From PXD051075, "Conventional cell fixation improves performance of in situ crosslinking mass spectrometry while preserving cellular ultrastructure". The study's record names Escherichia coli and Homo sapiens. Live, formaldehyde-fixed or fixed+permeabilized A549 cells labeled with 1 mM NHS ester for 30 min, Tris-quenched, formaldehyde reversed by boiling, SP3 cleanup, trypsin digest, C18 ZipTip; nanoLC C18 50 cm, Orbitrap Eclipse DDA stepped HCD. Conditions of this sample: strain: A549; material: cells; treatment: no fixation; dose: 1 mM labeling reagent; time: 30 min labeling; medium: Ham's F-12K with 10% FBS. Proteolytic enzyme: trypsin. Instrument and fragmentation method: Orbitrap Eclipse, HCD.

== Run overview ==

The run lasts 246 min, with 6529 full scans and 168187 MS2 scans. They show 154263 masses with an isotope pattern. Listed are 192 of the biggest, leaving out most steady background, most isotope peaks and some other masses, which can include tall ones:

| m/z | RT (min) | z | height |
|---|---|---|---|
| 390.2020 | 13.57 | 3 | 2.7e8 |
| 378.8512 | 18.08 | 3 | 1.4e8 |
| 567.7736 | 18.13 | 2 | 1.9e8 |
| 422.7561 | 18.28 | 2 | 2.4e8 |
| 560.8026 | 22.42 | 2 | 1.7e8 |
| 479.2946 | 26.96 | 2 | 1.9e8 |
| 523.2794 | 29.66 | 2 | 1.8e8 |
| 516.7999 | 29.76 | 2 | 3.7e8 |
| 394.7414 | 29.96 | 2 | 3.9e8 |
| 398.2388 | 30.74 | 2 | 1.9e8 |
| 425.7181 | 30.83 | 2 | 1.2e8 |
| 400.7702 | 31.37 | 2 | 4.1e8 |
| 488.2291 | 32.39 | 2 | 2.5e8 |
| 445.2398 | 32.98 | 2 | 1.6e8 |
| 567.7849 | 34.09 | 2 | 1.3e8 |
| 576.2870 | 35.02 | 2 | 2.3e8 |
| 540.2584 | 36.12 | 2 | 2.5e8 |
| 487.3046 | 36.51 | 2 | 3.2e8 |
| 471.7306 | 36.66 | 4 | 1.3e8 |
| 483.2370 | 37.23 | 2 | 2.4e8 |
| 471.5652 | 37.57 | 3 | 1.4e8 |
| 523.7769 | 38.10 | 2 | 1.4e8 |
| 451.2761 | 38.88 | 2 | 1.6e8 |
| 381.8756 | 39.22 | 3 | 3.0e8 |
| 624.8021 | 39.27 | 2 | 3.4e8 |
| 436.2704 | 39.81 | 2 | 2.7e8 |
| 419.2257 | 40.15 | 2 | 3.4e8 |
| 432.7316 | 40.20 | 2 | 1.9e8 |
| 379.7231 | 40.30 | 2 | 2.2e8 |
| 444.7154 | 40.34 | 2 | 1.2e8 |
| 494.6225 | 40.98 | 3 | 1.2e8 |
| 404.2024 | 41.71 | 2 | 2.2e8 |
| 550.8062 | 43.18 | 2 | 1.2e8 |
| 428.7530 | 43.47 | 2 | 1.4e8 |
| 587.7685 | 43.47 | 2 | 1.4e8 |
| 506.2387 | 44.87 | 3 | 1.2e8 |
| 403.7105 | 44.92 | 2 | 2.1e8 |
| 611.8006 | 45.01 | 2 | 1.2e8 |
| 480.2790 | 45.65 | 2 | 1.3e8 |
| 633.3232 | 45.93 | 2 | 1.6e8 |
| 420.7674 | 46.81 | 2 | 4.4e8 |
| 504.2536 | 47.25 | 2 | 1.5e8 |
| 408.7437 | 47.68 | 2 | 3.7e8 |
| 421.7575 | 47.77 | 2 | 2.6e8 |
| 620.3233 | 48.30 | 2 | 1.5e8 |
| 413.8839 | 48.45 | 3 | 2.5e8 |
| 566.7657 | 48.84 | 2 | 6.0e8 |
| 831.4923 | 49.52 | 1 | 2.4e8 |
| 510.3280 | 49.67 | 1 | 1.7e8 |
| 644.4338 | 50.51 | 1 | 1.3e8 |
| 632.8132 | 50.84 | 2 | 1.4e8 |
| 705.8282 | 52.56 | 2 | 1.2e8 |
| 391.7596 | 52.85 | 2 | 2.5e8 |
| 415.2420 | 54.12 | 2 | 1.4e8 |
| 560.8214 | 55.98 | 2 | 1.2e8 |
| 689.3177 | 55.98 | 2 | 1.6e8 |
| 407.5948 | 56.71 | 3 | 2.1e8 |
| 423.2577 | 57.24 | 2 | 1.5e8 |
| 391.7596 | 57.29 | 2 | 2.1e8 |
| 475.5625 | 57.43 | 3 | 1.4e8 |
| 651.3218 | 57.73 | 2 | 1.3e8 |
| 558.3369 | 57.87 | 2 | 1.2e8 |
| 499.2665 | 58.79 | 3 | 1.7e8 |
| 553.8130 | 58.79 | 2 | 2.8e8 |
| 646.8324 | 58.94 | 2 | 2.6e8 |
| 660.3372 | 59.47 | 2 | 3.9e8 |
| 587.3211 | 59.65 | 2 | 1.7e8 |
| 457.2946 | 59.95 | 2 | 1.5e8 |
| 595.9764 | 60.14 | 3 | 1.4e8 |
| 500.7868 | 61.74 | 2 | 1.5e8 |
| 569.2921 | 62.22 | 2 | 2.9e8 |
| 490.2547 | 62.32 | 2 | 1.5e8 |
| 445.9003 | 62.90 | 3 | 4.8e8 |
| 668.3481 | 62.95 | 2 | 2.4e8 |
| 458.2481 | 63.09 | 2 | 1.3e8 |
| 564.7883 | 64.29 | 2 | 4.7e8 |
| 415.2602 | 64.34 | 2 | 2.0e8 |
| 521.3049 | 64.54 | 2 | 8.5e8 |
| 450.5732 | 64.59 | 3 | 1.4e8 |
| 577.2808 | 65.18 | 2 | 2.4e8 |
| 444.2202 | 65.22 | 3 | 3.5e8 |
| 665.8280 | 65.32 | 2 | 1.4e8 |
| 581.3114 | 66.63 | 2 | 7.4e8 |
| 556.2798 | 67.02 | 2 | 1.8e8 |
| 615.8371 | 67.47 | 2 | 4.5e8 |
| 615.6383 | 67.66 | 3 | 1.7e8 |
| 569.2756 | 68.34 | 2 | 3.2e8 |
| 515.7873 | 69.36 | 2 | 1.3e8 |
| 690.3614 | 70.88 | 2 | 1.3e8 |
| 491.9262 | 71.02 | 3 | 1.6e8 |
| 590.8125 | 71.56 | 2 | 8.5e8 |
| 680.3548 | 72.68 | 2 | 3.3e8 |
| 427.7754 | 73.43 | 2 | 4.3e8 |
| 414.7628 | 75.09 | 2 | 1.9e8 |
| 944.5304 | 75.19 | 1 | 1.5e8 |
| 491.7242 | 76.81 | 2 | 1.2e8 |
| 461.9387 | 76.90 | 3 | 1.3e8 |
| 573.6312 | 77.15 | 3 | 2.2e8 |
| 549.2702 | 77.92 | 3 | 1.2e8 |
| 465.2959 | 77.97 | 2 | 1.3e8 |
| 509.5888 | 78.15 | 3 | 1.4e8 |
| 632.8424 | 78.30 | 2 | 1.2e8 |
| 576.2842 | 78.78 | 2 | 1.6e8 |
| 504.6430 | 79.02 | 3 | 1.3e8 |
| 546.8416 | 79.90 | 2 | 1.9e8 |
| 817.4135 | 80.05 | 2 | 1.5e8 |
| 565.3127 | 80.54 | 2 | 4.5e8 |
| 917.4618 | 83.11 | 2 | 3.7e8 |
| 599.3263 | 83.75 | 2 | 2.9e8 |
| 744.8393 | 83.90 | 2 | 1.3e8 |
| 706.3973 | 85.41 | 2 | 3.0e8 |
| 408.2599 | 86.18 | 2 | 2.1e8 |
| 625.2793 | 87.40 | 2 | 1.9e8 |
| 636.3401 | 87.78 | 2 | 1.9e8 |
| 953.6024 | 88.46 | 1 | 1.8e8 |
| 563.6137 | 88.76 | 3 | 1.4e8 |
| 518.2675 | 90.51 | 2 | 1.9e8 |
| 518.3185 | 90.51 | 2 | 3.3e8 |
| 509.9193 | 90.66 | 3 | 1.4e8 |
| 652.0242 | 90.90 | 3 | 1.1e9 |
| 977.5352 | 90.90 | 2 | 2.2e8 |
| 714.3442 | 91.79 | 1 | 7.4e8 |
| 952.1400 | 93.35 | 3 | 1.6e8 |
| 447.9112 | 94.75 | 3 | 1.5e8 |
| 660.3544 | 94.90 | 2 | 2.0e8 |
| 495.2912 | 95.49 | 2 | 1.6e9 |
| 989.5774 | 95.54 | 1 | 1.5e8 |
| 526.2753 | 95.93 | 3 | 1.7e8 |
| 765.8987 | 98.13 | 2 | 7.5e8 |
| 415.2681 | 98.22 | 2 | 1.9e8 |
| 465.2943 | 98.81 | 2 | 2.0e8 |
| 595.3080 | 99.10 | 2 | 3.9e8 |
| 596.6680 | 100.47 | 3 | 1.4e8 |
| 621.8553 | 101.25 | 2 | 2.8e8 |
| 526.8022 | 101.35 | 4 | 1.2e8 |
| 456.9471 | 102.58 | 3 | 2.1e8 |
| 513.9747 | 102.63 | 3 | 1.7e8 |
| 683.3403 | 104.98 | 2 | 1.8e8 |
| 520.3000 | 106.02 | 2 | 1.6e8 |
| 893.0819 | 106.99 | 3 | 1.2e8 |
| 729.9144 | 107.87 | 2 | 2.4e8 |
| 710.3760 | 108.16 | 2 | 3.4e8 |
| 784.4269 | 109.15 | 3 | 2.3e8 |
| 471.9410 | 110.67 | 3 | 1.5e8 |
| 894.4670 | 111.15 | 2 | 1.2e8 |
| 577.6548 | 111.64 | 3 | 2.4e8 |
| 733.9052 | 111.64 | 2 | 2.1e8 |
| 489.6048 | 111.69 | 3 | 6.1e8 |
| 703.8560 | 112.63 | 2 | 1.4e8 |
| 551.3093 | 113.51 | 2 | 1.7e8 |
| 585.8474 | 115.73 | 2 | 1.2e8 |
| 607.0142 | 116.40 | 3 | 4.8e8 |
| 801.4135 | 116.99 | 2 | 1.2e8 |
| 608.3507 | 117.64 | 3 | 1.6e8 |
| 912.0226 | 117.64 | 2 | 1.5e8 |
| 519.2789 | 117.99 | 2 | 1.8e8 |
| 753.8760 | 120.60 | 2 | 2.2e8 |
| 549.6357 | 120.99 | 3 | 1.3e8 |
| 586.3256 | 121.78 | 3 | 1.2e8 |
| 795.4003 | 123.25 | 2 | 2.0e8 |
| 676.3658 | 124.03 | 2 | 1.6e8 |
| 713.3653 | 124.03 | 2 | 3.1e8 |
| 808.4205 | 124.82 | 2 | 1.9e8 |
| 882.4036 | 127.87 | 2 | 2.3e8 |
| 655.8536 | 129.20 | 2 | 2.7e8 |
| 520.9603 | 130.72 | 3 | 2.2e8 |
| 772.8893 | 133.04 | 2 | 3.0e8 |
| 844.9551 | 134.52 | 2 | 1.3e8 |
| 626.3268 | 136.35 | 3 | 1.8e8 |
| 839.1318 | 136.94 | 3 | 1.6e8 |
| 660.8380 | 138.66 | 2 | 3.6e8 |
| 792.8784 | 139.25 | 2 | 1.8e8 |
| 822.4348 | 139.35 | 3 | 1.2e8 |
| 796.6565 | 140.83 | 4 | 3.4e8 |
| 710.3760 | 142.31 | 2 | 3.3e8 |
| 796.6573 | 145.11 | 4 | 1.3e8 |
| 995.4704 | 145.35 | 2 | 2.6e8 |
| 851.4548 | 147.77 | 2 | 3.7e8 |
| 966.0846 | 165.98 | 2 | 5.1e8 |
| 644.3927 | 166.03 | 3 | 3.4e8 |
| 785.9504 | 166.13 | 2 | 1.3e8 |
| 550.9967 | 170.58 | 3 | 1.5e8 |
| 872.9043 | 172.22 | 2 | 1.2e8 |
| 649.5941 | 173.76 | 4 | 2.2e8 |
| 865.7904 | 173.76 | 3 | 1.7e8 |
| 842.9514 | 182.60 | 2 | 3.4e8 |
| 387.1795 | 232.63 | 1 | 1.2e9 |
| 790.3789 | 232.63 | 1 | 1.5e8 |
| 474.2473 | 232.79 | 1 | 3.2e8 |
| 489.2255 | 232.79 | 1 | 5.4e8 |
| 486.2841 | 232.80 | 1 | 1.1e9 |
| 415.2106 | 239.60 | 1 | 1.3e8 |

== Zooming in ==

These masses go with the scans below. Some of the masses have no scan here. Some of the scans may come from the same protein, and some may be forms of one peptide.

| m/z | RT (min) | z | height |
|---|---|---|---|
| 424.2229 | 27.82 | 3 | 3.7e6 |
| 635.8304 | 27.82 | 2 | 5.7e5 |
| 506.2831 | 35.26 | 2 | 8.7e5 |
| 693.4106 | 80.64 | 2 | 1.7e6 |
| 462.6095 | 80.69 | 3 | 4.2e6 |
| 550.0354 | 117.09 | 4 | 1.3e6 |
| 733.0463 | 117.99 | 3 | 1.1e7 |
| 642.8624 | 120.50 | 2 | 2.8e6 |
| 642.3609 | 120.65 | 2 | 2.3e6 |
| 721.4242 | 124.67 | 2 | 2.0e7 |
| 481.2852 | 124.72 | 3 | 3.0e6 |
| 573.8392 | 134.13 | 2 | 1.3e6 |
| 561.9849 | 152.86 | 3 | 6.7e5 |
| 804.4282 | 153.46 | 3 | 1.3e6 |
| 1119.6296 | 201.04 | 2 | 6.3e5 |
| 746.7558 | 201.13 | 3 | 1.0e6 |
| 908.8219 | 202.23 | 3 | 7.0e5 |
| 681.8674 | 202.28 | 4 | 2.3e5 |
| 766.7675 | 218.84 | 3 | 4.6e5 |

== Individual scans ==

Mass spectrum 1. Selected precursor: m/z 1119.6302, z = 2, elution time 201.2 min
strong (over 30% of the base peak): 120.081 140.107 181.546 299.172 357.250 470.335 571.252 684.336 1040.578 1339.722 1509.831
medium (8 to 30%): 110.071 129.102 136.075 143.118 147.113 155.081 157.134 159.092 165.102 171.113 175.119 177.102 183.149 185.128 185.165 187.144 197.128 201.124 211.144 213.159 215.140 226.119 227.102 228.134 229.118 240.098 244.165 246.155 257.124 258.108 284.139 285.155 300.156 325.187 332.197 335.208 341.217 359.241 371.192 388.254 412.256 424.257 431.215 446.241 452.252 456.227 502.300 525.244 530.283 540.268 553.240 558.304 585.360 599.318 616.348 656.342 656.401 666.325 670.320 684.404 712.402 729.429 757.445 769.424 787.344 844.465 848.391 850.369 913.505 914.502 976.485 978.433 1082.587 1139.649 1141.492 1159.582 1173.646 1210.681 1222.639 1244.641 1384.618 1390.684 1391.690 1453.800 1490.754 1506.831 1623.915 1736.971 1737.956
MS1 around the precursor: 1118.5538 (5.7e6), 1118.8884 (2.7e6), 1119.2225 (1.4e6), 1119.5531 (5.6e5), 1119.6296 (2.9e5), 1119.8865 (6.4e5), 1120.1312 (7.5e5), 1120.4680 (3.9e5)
Ranking:
- GLFK(+56.03)NLGIEAVPWTADIPLK (good)
Source protein: Dimethyladenosine transferase 2, mitochondrial (TFB2M, Q9H5Q4)
Fragment ions: imm. F = 120.08, y1-H2O = 129.10, a2 = 143.12, y1 = 147.11, imm. W = 159.09, b2 = 171.11, internal-NLG = 285.16, internal-GIE = 300.16, y3 = 357.25, internal-GIEA = 371.19, internal-K(+56.03)NL = 412.26, internal-FK(+56.03)N = 446.24, internal-PWTA = 456.23, y4 = 470.34, b4 = 502.30, internal-PWTAD = 571.25, y5 = 585.36, b5-NH3 = 599.32, b5 = 616.35, y6 = 656.40, internal-PWTADI = 684.34, b6-NH3 = 712.40, b6 = 729.43, y7 = 757.45, b7-NH3 = 769.42, y9 = 1040.58, b10-NH3 = 1082.59, y10 = 1139.65, y11 = 1210.68, y12 = 1339.72, y14 = 1509.83, y16 = 1736.97

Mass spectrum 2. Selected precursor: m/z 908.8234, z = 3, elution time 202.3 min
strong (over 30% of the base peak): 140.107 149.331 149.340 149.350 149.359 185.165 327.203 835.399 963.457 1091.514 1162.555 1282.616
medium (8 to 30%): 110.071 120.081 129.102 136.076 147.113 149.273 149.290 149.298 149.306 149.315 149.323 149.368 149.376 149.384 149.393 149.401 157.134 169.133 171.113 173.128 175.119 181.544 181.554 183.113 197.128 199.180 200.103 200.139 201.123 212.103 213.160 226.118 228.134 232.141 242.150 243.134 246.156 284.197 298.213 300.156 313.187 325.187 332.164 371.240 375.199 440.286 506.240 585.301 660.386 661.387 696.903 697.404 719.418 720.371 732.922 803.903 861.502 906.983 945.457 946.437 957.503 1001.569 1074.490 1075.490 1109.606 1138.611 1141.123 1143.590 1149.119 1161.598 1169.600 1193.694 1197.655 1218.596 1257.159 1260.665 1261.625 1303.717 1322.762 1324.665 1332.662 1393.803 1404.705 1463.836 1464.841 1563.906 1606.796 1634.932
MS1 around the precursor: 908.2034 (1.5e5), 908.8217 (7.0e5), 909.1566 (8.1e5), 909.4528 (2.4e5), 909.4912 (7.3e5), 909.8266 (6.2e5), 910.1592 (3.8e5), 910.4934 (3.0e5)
Ranking:
- LVNLYGLLHGLQAAVAQQDTLMEAR (firm)
Source protein: Rho guanine nucleotide exchange factor 2 (ARHGEF2, Q92974)
Fragment ions: imm. H = 110.07, imm. Y = 136.08, y1 = 175.12, a2 = 185.17, b2 = 213.16, internal-AAV = 242.15, y2 = 246.16, internal-GLL = 284.20, internal-LQA = 313.19, b3 = 327.20, y3 = 375.20, b4 = 440.29, y4 = 506.24, b12++ = 661.39, b13++ = 696.90, y6 = 720.37, y7 = 835.40, y8-NH3 = 946.44, y8 = 963.46, y9-NH3 = 1074.49, y9-NH3 iso1 = 1075.49, y9 = 1091.51, y10 = 1162.56, b11 = 1193.69, y11 = 1261.63, y12 = 1332.66, b14 = 1463.84, b14 iso1 = 1464.84

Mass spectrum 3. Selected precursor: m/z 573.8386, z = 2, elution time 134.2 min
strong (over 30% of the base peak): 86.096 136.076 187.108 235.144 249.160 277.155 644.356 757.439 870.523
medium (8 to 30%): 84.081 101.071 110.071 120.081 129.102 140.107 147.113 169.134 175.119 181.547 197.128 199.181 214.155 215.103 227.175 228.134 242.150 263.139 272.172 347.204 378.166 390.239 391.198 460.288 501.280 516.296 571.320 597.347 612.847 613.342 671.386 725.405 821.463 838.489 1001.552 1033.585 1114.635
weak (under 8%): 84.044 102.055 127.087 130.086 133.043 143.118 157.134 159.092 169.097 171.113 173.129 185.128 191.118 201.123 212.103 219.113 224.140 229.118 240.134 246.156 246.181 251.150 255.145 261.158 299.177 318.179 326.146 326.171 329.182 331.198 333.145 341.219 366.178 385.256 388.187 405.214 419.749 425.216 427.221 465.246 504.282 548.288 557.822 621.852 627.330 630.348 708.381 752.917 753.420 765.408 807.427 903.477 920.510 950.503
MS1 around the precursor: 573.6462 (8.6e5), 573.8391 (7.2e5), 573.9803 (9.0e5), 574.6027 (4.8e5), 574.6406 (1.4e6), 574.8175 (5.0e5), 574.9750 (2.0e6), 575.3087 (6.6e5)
Ranking:
- LYLIQMIPR (firm)
Source protein: Dimethyladenosine transferase 2, mitochondrial (TFB2M, Q9H5Q4)
Fragment ions: imm. Q-NH3 = 84.04, imm. L/I = 86.10, imm. Q = 101.07, imm. Y = 136.08, y1 = 175.12, a2 = 249.16, y2-NH3 = 255.15, y2 = 272.17, b2 = 277.16, y3 = 385.26, b3 = 390.24, y4 = 516.30, y5-NH3 = 627.33, y5 = 644.36, y6 = 757.44, y7 = 870.52, y8 = 1033.59
Likely also present: DVYVQLYLQHLTAR, charge 3, m/z 573.65; its peaks: b2 = 215.10, y2 = 246.16, y3 = 347.20, b3 = 378.17, y4 = 460.29, y5 = 597.35, y6 = 725.41, y7 = 838.49, y8 = 1001.55, y9 = 1114.64

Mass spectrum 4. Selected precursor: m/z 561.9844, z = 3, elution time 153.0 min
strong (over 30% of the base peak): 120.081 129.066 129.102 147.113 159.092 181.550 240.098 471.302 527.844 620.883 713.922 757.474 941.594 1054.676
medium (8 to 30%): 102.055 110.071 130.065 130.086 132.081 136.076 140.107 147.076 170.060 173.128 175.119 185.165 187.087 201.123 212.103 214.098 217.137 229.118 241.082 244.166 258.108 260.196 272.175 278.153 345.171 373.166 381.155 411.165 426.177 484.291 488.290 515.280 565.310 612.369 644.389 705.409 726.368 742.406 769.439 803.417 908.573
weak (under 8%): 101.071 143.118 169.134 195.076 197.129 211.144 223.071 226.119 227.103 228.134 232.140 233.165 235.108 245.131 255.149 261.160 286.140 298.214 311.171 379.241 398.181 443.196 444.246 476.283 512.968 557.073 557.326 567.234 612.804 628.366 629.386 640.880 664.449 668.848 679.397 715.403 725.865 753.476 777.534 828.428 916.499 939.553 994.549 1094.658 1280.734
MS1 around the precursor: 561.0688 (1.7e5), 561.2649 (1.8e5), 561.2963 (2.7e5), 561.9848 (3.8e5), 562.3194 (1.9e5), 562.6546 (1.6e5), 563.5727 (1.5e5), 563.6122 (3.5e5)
Ranking:
- EQWWLK(+56.03)LRPLMK (good)
Source protein: ATP-dependent 6-phosphofructokinase, platelet type (PFKP, Q01813)
Fragment ions: imm. Q = 101.07, a1 = 102.06, y1-H2O = 129.10, y1-NH3 = 130.09, y1 = 147.11, imm. W = 159.09, internal-PL = 211.14, internal-LM-CO = 217.14, b2-H2O = 240.10, b2-NH3 = 241.08, internal-LM = 245.13, b2 = 258.11, y2 = 278.15, internal-LK(+56.03) = 298.21, internal-WW-CO = 345.17, internal-WW = 373.17, y6++ = 379.24, b3-H2O = 426.18, y7++ = 471.30, y10+++ = 476.28, internal-WLK(+56.03) = 484.29, y4 = 488.29, y8++ = 527.84, y9-NH3++ = 612.37, y9++ = 620.88, y5 = 644.39, y10-NH3++ = 705.41, y10++ = 713.92, y6 = 757.47, y11-NH3++ = 769.44, y7 = 941.59, y8 = 1054.68

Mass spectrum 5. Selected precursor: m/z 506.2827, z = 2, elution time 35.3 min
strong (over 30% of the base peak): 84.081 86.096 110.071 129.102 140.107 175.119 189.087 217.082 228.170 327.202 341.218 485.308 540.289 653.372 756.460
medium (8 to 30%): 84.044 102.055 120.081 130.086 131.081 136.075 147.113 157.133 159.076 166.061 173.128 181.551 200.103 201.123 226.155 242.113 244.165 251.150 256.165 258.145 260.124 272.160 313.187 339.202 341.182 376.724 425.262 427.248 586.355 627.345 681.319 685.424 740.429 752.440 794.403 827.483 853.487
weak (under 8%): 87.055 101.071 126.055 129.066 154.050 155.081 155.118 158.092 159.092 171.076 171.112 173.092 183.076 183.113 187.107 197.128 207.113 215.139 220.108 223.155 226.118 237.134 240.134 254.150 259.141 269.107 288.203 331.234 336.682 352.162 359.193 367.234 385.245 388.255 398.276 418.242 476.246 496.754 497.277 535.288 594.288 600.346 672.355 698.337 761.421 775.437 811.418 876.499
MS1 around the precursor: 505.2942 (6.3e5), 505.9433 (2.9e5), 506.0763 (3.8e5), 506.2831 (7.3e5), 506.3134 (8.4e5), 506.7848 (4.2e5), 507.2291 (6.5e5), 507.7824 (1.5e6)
Ranking:
- SATVIDHLR (firm)
Source protein: Dimethyladenosine transferase 2, mitochondrial (TFB2M, Q9H5Q4)
Fragment ions: imm. L/I = 86.10, imm. H = 110.07, a2 = 131.08, y1-NH3 = 158.09, b2 = 159.08, y1 = 175.12, b3-H2O = 242.11, internal-ATV-H2O = 254.15, b3 = 260.12, internal-ATV = 272.16, y2 = 288.20, b4-H2O = 341.18, b4 = 359.19, y6++ = 376.72, internal-ATVI = 385.25, y7-H2O++ = 418.24, y3 = 425.26, y7++ = 427.25, precursor-H2O++ = 497.28, y4 = 540.29, y5 = 653.37, y6 = 752.44, y7 = 853.49

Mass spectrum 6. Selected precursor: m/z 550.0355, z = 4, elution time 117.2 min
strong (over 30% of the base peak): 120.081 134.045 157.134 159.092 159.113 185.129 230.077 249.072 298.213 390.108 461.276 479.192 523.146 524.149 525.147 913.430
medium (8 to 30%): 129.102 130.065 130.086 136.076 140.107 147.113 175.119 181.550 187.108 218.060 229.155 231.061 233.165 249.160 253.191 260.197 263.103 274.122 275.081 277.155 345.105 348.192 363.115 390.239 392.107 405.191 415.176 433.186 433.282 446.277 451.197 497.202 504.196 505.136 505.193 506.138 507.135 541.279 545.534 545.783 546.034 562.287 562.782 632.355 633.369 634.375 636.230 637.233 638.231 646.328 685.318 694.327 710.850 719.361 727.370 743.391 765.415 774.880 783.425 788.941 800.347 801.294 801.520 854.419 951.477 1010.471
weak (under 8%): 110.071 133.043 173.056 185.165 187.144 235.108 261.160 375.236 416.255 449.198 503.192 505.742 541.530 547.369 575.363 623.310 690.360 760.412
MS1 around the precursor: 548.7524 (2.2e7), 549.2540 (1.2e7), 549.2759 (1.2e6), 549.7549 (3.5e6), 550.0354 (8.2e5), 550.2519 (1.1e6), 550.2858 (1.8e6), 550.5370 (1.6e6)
Ranking:
- QTDFEHRIPK(+56.03)EQWWLK (good)
Source protein: ATP-dependent 6-phosphofructokinase, platelet type (PFKP, Q01813) (or a close relative)
Fragment ions: imm. H = 110.07, imm. F = 120.08, y1-H2O = 129.10, y1-NH3 = 130.09, y1 = 147.11, imm. W = 159.09, y2 = 260.20, y3 = 446.28, b7-NH3++ = 449.20, b8-NH3++ = 505.74, precursor-H2O++++ = 545.53, precursor-NH3++++ = 545.78, precursor-NH3++++ iso1 = 546.03, b9++ = 562.78, y4 = 632.36, b10-NH3++ = 646.33, y15+++ = 690.36, b11-NH3++ = 710.85, b11++ = 719.36, y5-NH3 = 743.39, y5 = 760.41, b12-NH3++ = 774.88, y11++ = 788.94, b8-NH3 = 1010.47

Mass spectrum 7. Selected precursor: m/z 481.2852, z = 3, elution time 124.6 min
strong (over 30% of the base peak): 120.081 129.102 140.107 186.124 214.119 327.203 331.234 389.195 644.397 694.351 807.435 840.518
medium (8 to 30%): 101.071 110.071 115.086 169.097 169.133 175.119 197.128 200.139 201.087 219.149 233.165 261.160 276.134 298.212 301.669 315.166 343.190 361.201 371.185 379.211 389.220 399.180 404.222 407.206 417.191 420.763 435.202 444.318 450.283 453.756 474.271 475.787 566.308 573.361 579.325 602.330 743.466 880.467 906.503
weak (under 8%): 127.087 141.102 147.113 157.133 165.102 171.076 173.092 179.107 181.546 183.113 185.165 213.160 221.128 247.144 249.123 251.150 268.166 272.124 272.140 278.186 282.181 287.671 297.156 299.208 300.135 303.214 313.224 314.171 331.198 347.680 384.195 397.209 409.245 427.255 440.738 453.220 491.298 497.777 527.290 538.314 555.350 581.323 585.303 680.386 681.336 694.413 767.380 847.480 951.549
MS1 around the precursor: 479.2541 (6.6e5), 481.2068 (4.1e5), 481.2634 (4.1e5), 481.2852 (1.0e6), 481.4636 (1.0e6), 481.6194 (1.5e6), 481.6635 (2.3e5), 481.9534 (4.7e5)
Ranking:
- NVIFQPVAELK(+56.03)K (good)
Source protein: ATP-dependent 6-phosphofructokinase, platelet type (PFKP, Q01813)
Fragment ions: imm. Q = 101.07, imm. F = 120.08, y1-H2O = 129.10, y1 = 147.11, a2 = 186.12, b2 = 214.12, internal-PVA = 268.17, a3 = 299.21, y2-H2O = 313.22, internal-AEL = 314.17, b3 = 327.20, y2 = 331.23, internal-IFQ = 389.22, internal-PVAE = 397.21, internal-ELK(+56.03)-H2O = 409.25, y7++ = 420.76, internal-ELK(+56.03) = 427.26, y3 = 444.32, b4 = 474.27, y8-H2O++ = 475.79, y4-H2O = 555.35, y4 = 573.36, b5-NH3 = 585.30, b5 = 602.33, y5 = 644.40, internal-PVAELK(+56.03) = 694.41, y6 = 743.47, y7 = 840.52, y8-NH3 = 951.55

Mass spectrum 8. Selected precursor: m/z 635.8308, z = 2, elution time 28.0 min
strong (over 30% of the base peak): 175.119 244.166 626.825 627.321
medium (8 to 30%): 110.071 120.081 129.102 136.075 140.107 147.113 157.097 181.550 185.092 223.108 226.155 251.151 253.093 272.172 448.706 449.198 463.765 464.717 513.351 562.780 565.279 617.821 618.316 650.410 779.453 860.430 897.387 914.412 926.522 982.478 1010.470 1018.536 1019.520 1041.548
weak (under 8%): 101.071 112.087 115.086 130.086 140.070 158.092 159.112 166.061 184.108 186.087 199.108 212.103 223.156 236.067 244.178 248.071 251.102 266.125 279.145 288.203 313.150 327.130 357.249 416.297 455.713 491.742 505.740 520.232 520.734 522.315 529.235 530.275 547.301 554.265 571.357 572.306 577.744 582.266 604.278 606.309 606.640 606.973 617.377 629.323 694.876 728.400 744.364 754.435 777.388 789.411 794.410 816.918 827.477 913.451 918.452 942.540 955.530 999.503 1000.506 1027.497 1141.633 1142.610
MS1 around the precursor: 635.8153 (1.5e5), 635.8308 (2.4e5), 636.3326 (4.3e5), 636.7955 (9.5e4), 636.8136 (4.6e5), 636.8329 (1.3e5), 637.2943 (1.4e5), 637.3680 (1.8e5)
Ranking:
- QTDFEHRIPK (firm)
Source protein: ATP-dependent 6-phosphofructokinase, platelet type (PFKP, Q01813) (or a close relative)
Fragment ions: a1 = 101.07, imm. H = 110.07, imm. R-NH3 = 112.09, imm. F = 120.08, y1-H2O = 129.10, y1-NH3 = 130.09, y1 = 147.11, b2-H2O = 212.10, y2-H2O = 226.16, y2 = 244.17, b3-H2O = 327.13, y3 = 357.25, b7-H2O++ = 448.71, b7-NH3++ = 449.20, y7++ = 463.77, b8-NH3++ = 505.74, y4 = 513.35, b9-NH3++ = 554.27, b9++ = 562.78, precursor-H2O++ = 626.83, precursor-NH3++ = 627.32, y5 = 650.41, y6 = 779.45, b7-NH3 = 897.39, b7 = 914.41, y7 = 926.52, a8 = 999.50, a8 iso1 = 1000.51, b8-NH3 = 1010.47, b8 = 1027.50, y8 = 1041.55

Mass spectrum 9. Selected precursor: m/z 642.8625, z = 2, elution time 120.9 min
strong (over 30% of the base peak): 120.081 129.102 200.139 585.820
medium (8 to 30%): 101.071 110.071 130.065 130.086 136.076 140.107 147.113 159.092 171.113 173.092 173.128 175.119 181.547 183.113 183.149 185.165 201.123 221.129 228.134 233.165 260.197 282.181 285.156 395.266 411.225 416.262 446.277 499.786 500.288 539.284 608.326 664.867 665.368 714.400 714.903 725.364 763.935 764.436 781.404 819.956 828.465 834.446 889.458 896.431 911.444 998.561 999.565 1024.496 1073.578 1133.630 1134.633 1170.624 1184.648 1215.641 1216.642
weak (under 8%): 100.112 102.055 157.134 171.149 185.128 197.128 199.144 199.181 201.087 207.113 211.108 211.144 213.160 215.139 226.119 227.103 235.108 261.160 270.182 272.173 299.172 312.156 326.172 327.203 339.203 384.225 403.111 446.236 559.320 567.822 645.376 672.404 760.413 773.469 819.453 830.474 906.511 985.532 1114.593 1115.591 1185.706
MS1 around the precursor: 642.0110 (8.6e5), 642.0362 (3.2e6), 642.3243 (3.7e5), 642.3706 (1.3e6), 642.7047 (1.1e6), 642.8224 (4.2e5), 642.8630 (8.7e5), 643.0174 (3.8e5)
Ranking:
- IPK(+56.03)EQWWLK as its M+1 isotope (good)
Source protein: ATP-dependent 6-phosphofructokinase, platelet type (PFKP, Q01813) (or a close relative)
Fragment ions: imm. Q = 101.07, imm. E = 102.06, y1-H2O = 129.10, y1-NH3 = 130.09, y1 = 147.11, imm. W = 159.09, a2 = 183.15, b2 = 211.14, y2 = 260.20, b3 = 395.27, internal-PK(+56.03)E = 411.23, y3 = 446.28, internal-PK(+56.03)EQ = 539.28, y8++ = 585.82, internal-PK(+56.03)EQW = 725.36, y5 = 760.41, y6 = 889.46, internal-PK(+56.03)EQWW = 911.44, y7 = 1073.58, y8 = 1170.62

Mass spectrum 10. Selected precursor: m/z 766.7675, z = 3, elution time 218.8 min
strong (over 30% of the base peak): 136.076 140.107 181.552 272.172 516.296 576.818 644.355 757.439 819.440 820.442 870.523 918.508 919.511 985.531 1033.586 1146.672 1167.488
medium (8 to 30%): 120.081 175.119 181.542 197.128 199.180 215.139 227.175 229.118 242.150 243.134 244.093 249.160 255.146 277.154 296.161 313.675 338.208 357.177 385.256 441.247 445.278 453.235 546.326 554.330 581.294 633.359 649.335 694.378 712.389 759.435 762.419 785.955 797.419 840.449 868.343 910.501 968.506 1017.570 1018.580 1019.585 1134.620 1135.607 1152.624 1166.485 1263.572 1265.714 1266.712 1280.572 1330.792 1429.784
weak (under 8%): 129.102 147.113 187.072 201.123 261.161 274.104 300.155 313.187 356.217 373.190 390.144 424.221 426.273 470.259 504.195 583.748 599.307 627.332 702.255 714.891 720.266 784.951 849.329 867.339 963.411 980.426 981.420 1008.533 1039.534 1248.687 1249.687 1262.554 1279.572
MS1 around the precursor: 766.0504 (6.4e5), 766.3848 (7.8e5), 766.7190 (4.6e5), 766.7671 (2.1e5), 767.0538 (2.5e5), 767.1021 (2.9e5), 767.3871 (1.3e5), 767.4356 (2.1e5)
Against scan 3, the neutral mass is about 1151.62 Da heavier. Shared peaks include that scan's y1, y2, y3, y4, y5, y6, y7 and y8.
Ranking:
- ELLDQLQQK(+56.03)LYLIQMIPR (good)
Source protein: Dimethyladenosine transferase 2, mitochondrial (TFB2M, Q9H5Q4)
Fragment ions: imm. Y = 136.08, y1 = 175.12, internal-LL-CO = 199.18, internal-LD-CO = 201.12, a2 = 215.14, internal-LL = 227.18, internal-LD = 229.12, internal-QL = 242.15, b2 = 243.13, internal-DQ = 244.09, internal-LY-CO = 249.16, y2-NH3 = 255.15, y2 = 272.17, internal-LY = 277.15, internal-QK(+56.03) = 313.19, b3-H2O = 338.21, b3 = 356.22, internal-LDQ = 357.18, internal-IQM = 373.19, y3 = 385.26, internal-QK(+56.03)L = 426.27, internal-QQK(+56.03) = 441.25, b4-H2O = 453.24, internal-LLDQ = 470.26, y4 = 516.30, internal-LQQK(+56.03) = 554.33, b9++ = 576.82, b5-H2O = 581.29, b5 = 599.31, y5-NH3 = 627.33, b10++ = 633.36, y5 = 644.36, b6-H2O = 694.38, b6 = 712.39, b11++ = 714.89, y6 = 757.44, b7 = 840.45, y7 = 870.52, b8 = 968.51, y16-H2O++ = 1019.59, y8 = 1033.59, b9-H2O = 1134.62, b9-NH3 = 1135.61, y9 = 1146.67, b9 = 1152.62, b10-NH3 = 1248.69, b10-NH3 iso1 = 1249.69, b10 = 1265.71, b10 iso1 = 1266.71, y10 = 1330.79

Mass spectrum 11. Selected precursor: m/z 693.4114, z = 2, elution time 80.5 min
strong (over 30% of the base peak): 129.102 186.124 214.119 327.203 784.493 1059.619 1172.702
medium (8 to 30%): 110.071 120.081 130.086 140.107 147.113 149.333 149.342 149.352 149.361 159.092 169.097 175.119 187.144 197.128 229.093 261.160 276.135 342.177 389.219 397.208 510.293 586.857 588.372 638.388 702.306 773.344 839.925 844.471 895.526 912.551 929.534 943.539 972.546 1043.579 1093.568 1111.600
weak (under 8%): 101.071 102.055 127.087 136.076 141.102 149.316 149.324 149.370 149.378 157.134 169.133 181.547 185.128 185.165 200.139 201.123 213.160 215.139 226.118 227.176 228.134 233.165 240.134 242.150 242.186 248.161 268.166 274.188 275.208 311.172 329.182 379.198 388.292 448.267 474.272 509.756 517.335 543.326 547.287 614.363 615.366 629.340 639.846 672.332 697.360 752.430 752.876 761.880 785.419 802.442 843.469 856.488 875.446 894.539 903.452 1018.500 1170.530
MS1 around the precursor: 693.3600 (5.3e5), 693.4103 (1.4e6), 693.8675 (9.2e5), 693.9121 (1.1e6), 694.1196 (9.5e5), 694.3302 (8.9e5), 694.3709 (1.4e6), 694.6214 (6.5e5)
Relative to scan 7, the neutral mass is about 56.03 Da lighter. Shared peaks include that scan's b2, b3, b4 and y1. Shifted by that mass: that scan's y2 to 275.21, y3 to 388.29, y4 to 517.34, y5 to 588.37, y7 to 784.49.
Ranking:
- NVIFQPVAELKK (firm)
Source protein: ATP-dependent 6-phosphofructokinase, platelet type (PFKP, Q01813)
Fragment ions: imm. Q = 101.07, imm. E = 102.06, imm. F = 120.08, y1-H2O = 129.10, y1-NH3 = 130.09, y1 = 147.11, internal-PV-CO = 169.13, internal-VI-CO = 185.17, a2 = 186.12, internal-PV = 197.13, internal-VI = 213.16, b2 = 214.12, internal-QP = 226.12, internal-IF-CO = 233.17, internal-LK = 242.19, internal-IF = 261.16, internal-PVA = 268.17, y2 = 275.21, internal-FQ = 276.14, b3 = 327.20, y3 = 388.29, internal-IFQ = 389.22, internal-PVAE = 397.21, y8-NH3++ = 448.27, b4 = 474.27, internal-PVAEL = 510.29, y4 = 517.34, y10++ = 586.86, y5 = 588.37, internal-PVAELK = 638.39, y7 = 784.49, y8-H2O = 894.54, y8-NH3 = 895.53, y8 = 912.55, y9 = 1059.62, y10 = 1172.70

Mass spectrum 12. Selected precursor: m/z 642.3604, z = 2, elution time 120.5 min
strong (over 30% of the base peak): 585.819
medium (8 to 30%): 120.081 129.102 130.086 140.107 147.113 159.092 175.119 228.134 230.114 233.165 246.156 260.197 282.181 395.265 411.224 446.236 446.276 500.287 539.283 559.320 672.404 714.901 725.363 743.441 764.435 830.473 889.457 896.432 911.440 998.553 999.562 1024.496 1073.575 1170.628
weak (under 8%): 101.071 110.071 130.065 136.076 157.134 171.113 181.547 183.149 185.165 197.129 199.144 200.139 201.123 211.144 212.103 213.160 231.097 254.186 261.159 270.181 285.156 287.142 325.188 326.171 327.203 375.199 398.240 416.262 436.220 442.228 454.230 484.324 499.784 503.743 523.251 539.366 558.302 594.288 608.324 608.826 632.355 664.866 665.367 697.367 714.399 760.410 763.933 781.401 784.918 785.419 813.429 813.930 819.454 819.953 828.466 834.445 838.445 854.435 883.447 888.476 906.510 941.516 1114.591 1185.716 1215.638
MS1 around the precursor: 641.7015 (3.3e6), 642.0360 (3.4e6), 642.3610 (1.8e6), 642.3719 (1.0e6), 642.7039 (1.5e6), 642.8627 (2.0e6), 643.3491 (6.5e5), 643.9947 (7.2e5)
Relative to scan 6, the neutral mass is about 913.41 Da lighter. The peaks in common include scan 6's y1, y2, y3, y4 and y5.
Ranking:
- IPK(+56.03)EQWWLK (good)
Source protein: ATP-dependent 6-phosphofructokinase, platelet type (PFKP, Q01813) (or a close relative)
Fragment ions: imm. Q = 101.07, y1-H2O = 129.10, y1-NH3 = 130.09, y1 = 147.11, imm. W = 159.09, a2 = 183.15, b2 = 211.14, y2 = 260.20, b3 = 395.27, internal-PK(+56.03)E = 411.22, internal-K(+56.03)EQ = 442.23, y3 = 446.28, internal-PK(+56.03)EQ = 539.28, y8++ = 585.82, y4 = 632.36, internal-PK(+56.03)EQW = 725.36, y5 = 760.41, b6 = 838.45, y6 = 889.46, internal-PK(+56.03)EQWW = 911.44, y7 = 1073.58, y8 = 1170.63

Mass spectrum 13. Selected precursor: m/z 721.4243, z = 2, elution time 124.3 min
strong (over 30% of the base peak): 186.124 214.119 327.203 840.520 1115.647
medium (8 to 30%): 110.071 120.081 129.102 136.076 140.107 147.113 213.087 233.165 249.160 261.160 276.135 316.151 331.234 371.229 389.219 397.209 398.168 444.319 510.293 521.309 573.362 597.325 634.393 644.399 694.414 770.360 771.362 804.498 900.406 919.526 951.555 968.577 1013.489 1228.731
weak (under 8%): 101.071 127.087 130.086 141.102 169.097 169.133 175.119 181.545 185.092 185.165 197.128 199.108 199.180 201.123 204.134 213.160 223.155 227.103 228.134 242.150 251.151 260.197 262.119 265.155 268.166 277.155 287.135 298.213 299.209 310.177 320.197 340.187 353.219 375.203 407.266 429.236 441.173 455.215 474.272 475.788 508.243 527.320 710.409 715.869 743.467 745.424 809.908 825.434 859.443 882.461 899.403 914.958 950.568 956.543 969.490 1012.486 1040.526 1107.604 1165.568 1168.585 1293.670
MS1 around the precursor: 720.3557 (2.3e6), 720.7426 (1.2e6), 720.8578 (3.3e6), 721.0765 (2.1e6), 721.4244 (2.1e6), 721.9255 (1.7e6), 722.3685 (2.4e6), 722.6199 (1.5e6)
The same neutral mass as scan 7, at another charge and at about the same time. Shared peaks include that scan's b4, y1, y2, y3, y4, y5, y6 and y7.
Ranking:
- NVIFQPVAELK(+56.03)K (good)
Source protein: ATP-dependent 6-phosphofructokinase, platelet type (PFKP, Q01813)
Fragment ions: imm. Q = 101.07, imm. F = 120.08, y1-H2O = 129.10, y1-NH3 = 130.09, y1 = 147.11, internal-PV-CO = 169.13, internal-VI-CO = 185.17, a2 = 186.12, internal-PV = 197.13, internal-VI = 213.16, b2 = 214.12, internal-IF-CO = 233.17, internal-IF = 261.16, internal-PVA = 268.17, internal-FQ = 276.14, internal-LK(+56.03) = 298.21, a3 = 299.21, b3-NH3 = 310.18, b3 = 327.20, y2 = 331.23, internal-IFQ = 389.22, internal-PVAE = 397.21, y3 = 444.32, b4 = 474.27, y8-H2O++ = 475.79, internal-PVAEL = 510.29, y4 = 573.36, y5 = 644.40, internal-PVAELK(+56.03) = 694.41, y6 = 743.47, y7 = 840.52, y8-H2O = 950.57, y8-NH3 = 951.56, y8 = 968.58, y9 = 1115.65, y10 = 1228.73

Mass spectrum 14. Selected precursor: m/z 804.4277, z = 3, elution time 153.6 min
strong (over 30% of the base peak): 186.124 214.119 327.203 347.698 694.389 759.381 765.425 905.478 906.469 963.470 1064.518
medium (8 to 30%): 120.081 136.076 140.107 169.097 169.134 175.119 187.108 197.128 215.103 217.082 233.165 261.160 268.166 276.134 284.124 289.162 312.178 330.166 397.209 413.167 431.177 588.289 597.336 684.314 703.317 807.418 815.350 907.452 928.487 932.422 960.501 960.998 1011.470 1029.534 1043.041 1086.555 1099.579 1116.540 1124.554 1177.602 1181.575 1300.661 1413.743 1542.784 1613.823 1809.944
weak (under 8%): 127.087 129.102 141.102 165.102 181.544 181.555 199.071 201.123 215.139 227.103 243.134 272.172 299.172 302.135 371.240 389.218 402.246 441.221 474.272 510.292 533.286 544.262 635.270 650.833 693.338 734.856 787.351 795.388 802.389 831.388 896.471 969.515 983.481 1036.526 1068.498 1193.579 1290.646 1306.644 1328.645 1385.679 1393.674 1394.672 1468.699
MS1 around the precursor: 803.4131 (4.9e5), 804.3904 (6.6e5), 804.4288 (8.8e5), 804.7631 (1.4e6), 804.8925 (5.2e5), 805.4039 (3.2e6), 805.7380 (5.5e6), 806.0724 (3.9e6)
Compared with scan 13, the neutral mass is about 969.43 Da heavier. Shared peaks include that scan's b2, b3 and b4. Shifted by that mass: scan 13's y1 to 1116.54 (y8 here), y2 to 1300.66 (y9 here), y3 to 1413.74 (y10 here), y4 to 1542.78 (y11 here), y5 to 1613.82 (y12 here).
Ranking:
- NVIFQPVAELK(+56.03)K(+56.03)QTDFEHR (good)
Source protein: ATP-dependent 6-phosphofructokinase, platelet type (PFKP, Q01813)
Fragment ions: imm. F = 120.08, y1 = 175.12, a2 = 186.12, b2 = 214.12, internal-PVA = 268.17, y2 = 312.18, b3 = 327.20, internal-IFQ = 389.22, internal-PVAE = 397.21, y3 = 441.22, b4 = 474.27, internal-PVAEL = 510.29, y4 = 588.29, y9++ = 650.83, y5 = 703.32, y12++ = 807.42, y14-H2O++ = 896.47, y14++ = 905.48, y7 = 932.42, y15-H2O++ = 960.50, y15-NH3++ = 961.00, y15++ = 969.52, y16++ = 1043.04, y17++ = 1099.58, y8 = 1116.54, y9 = 1300.66, y10 = 1413.74, y11 = 1542.78, y12 = 1613.82, y14 = 1809.94

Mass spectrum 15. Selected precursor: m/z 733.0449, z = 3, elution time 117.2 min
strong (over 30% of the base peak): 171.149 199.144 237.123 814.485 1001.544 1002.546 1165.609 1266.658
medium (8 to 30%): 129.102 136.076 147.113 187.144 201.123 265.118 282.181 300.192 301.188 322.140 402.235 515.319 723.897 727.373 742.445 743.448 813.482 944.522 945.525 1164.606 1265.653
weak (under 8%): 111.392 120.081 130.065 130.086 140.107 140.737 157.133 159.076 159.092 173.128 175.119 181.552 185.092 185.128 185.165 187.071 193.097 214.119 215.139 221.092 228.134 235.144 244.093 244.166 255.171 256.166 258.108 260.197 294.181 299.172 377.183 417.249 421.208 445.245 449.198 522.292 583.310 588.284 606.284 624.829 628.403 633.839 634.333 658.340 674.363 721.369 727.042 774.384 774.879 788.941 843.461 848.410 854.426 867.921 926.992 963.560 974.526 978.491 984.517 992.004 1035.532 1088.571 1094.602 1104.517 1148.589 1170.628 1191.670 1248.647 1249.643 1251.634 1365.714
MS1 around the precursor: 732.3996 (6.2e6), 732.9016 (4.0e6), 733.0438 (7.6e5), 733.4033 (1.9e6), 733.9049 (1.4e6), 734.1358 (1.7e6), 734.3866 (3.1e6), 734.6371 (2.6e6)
Ranking: unidentified

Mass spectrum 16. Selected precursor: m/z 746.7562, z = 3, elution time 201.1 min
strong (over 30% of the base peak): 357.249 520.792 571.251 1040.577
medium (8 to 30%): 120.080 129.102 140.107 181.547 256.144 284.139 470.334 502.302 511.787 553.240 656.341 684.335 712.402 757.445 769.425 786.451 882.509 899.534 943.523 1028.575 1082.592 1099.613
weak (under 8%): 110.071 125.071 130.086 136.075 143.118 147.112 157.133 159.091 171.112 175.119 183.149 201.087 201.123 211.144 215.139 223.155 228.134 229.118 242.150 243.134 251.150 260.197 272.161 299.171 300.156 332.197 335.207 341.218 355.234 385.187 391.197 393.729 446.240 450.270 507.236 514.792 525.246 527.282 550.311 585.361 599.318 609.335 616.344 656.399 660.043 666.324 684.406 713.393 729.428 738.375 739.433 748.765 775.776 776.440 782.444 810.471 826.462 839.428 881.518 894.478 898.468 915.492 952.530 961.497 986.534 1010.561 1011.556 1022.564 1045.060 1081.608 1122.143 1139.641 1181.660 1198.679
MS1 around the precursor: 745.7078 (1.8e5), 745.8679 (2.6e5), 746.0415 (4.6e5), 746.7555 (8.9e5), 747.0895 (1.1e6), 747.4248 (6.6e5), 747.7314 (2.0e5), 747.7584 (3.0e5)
Ranking:
- GLFK(+56.03)NLGIEAVPWTADIPLK (tentative)
Source protein: Dimethyladenosine transferase 2, mitochondrial (TFB2M, Q9H5Q4), if the peptide is right
Fragment ions: imm. F = 120.08, y1-H2O = 129.10, y1-NH3 = 130.09, a2 = 143.12, y1 = 147.11, imm. W = 159.09, b2 = 171.11, internal-IP-CO = 183.15, internal-EA = 201.09, internal-DI-CO = 201.12, internal-IP = 211.14, internal-IE-CO = 215.14, internal-NL = 228.13, internal-DI = 229.12, internal-IE = 243.13, internal-PW-CO = 256.14, y2 = 260.20, internal-PW = 284.14, internal-K(+56.03)N = 299.17, internal-GIE = 300.16, internal-FK(+56.03) = 332.20, y3 = 357.25, internal-PWT = 385.19, b7++ = 393.73, internal-FK(+56.03)N = 446.24, b8++ = 450.27, y4 = 470.33, b4 = 502.30, y9-H2O++ = 511.79, b9++ = 514.79, y9++ = 520.79, b10++ = 550.31, internal-PWTAD = 571.25, y5 = 585.36, b5-NH3 = 599.32, b5 = 616.34, y6 = 656.40, internal-PWTADI = 684.34, b6-NH3 = 712.40, b6 = 729.43, y7-H2O = 739.43, y7 = 757.45, b7-NH3 = 769.43, b7 = 786.45, b8-H2O = 881.52, b8-NH3 = 882.51, b8 = 899.53, y8 = 943.52, y17-NH3++ = 952.53, b9-H2O = 1010.56, b9-NH3 = 1011.56, y9-H2O = 1022.56, b9 = 1028.58, y9 = 1040.58, b10-H2O = 1081.61, b10-NH3 = 1082.59, b10 = 1099.61, y10 = 1139.64, b11-NH3 = 1181.66, b11 = 1198.68

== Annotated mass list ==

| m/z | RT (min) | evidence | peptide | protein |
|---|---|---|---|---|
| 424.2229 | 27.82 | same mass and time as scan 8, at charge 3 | QTDFEHRIPK | PFKP (or a close relative) |
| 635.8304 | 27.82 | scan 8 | QTDFEHRIPK | PFKP (or a close relative) |
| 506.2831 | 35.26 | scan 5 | SATVIDHLR | TFB2M |
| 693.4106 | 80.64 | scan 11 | NVIFQPVAELKK | PFKP |
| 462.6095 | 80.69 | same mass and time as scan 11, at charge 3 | NVIFQPVAELKK | PFKP |
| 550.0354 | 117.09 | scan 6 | QTDFEHRIPK(+56.03)EQWWLK | PFKP (or a close relative) |
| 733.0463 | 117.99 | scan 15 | no label | - |
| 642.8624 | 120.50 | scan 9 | IPK(+56.03)EQWWLK as its M+1 isotope | PFKP (or a close relative) |
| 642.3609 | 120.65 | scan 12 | IPK(+56.03)EQWWLK | PFKP (or a close relative) |
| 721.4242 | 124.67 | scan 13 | NVIFQPVAELK(+56.03)K | PFKP |
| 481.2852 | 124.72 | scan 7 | NVIFQPVAELK(+56.03)K | PFKP |
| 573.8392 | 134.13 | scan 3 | LYLIQMIPR | TFB2M |
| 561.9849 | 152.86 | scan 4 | EQWWLK(+56.03)LRPLMK | PFKP |
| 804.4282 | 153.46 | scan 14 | NVIFQPVAELK(+56.03)K(+56.03)QTDFEHR | PFKP |
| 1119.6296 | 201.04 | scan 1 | GLFK(+56.03)NLGIEAVPWTADIPLK | TFB2M |
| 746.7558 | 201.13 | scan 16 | GLFK(+56.03)NLGIEAVPWTADIPLK (only a guess) | TFB2M, if the peptide is right |
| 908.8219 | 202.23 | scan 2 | LVNLYGLLHGLQAAVAQQDTLMEAR | ARHGEF2 |
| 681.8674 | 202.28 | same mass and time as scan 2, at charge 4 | LVNLYGLLHGLQAAVAQQDTLMEAR | ARHGEF2 |
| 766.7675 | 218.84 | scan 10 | ELLDQLQQK(+56.03)LYLIQMIPR | TFB2M |

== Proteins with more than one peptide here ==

- Scans 1, 3, 5 and 10: 4 peptides of Dimethyladenosine transferase 2, mitochondrial (TFB2M, Q9H5Q4). These scans cover residues 171-190, 287-304 and 332-340 of its 396 residues. Scan 16 may belong here too.
- Scans 4, 6, 7, 8, 9, 11, 12, 13 and 14: 6 peptides of ATP-dependent 6-phosphofructokinase, platelet type (PFKP, Q01813). These scans cover residues 726-759 of its 784 residues. 3 of the peptides could also come from a close relative.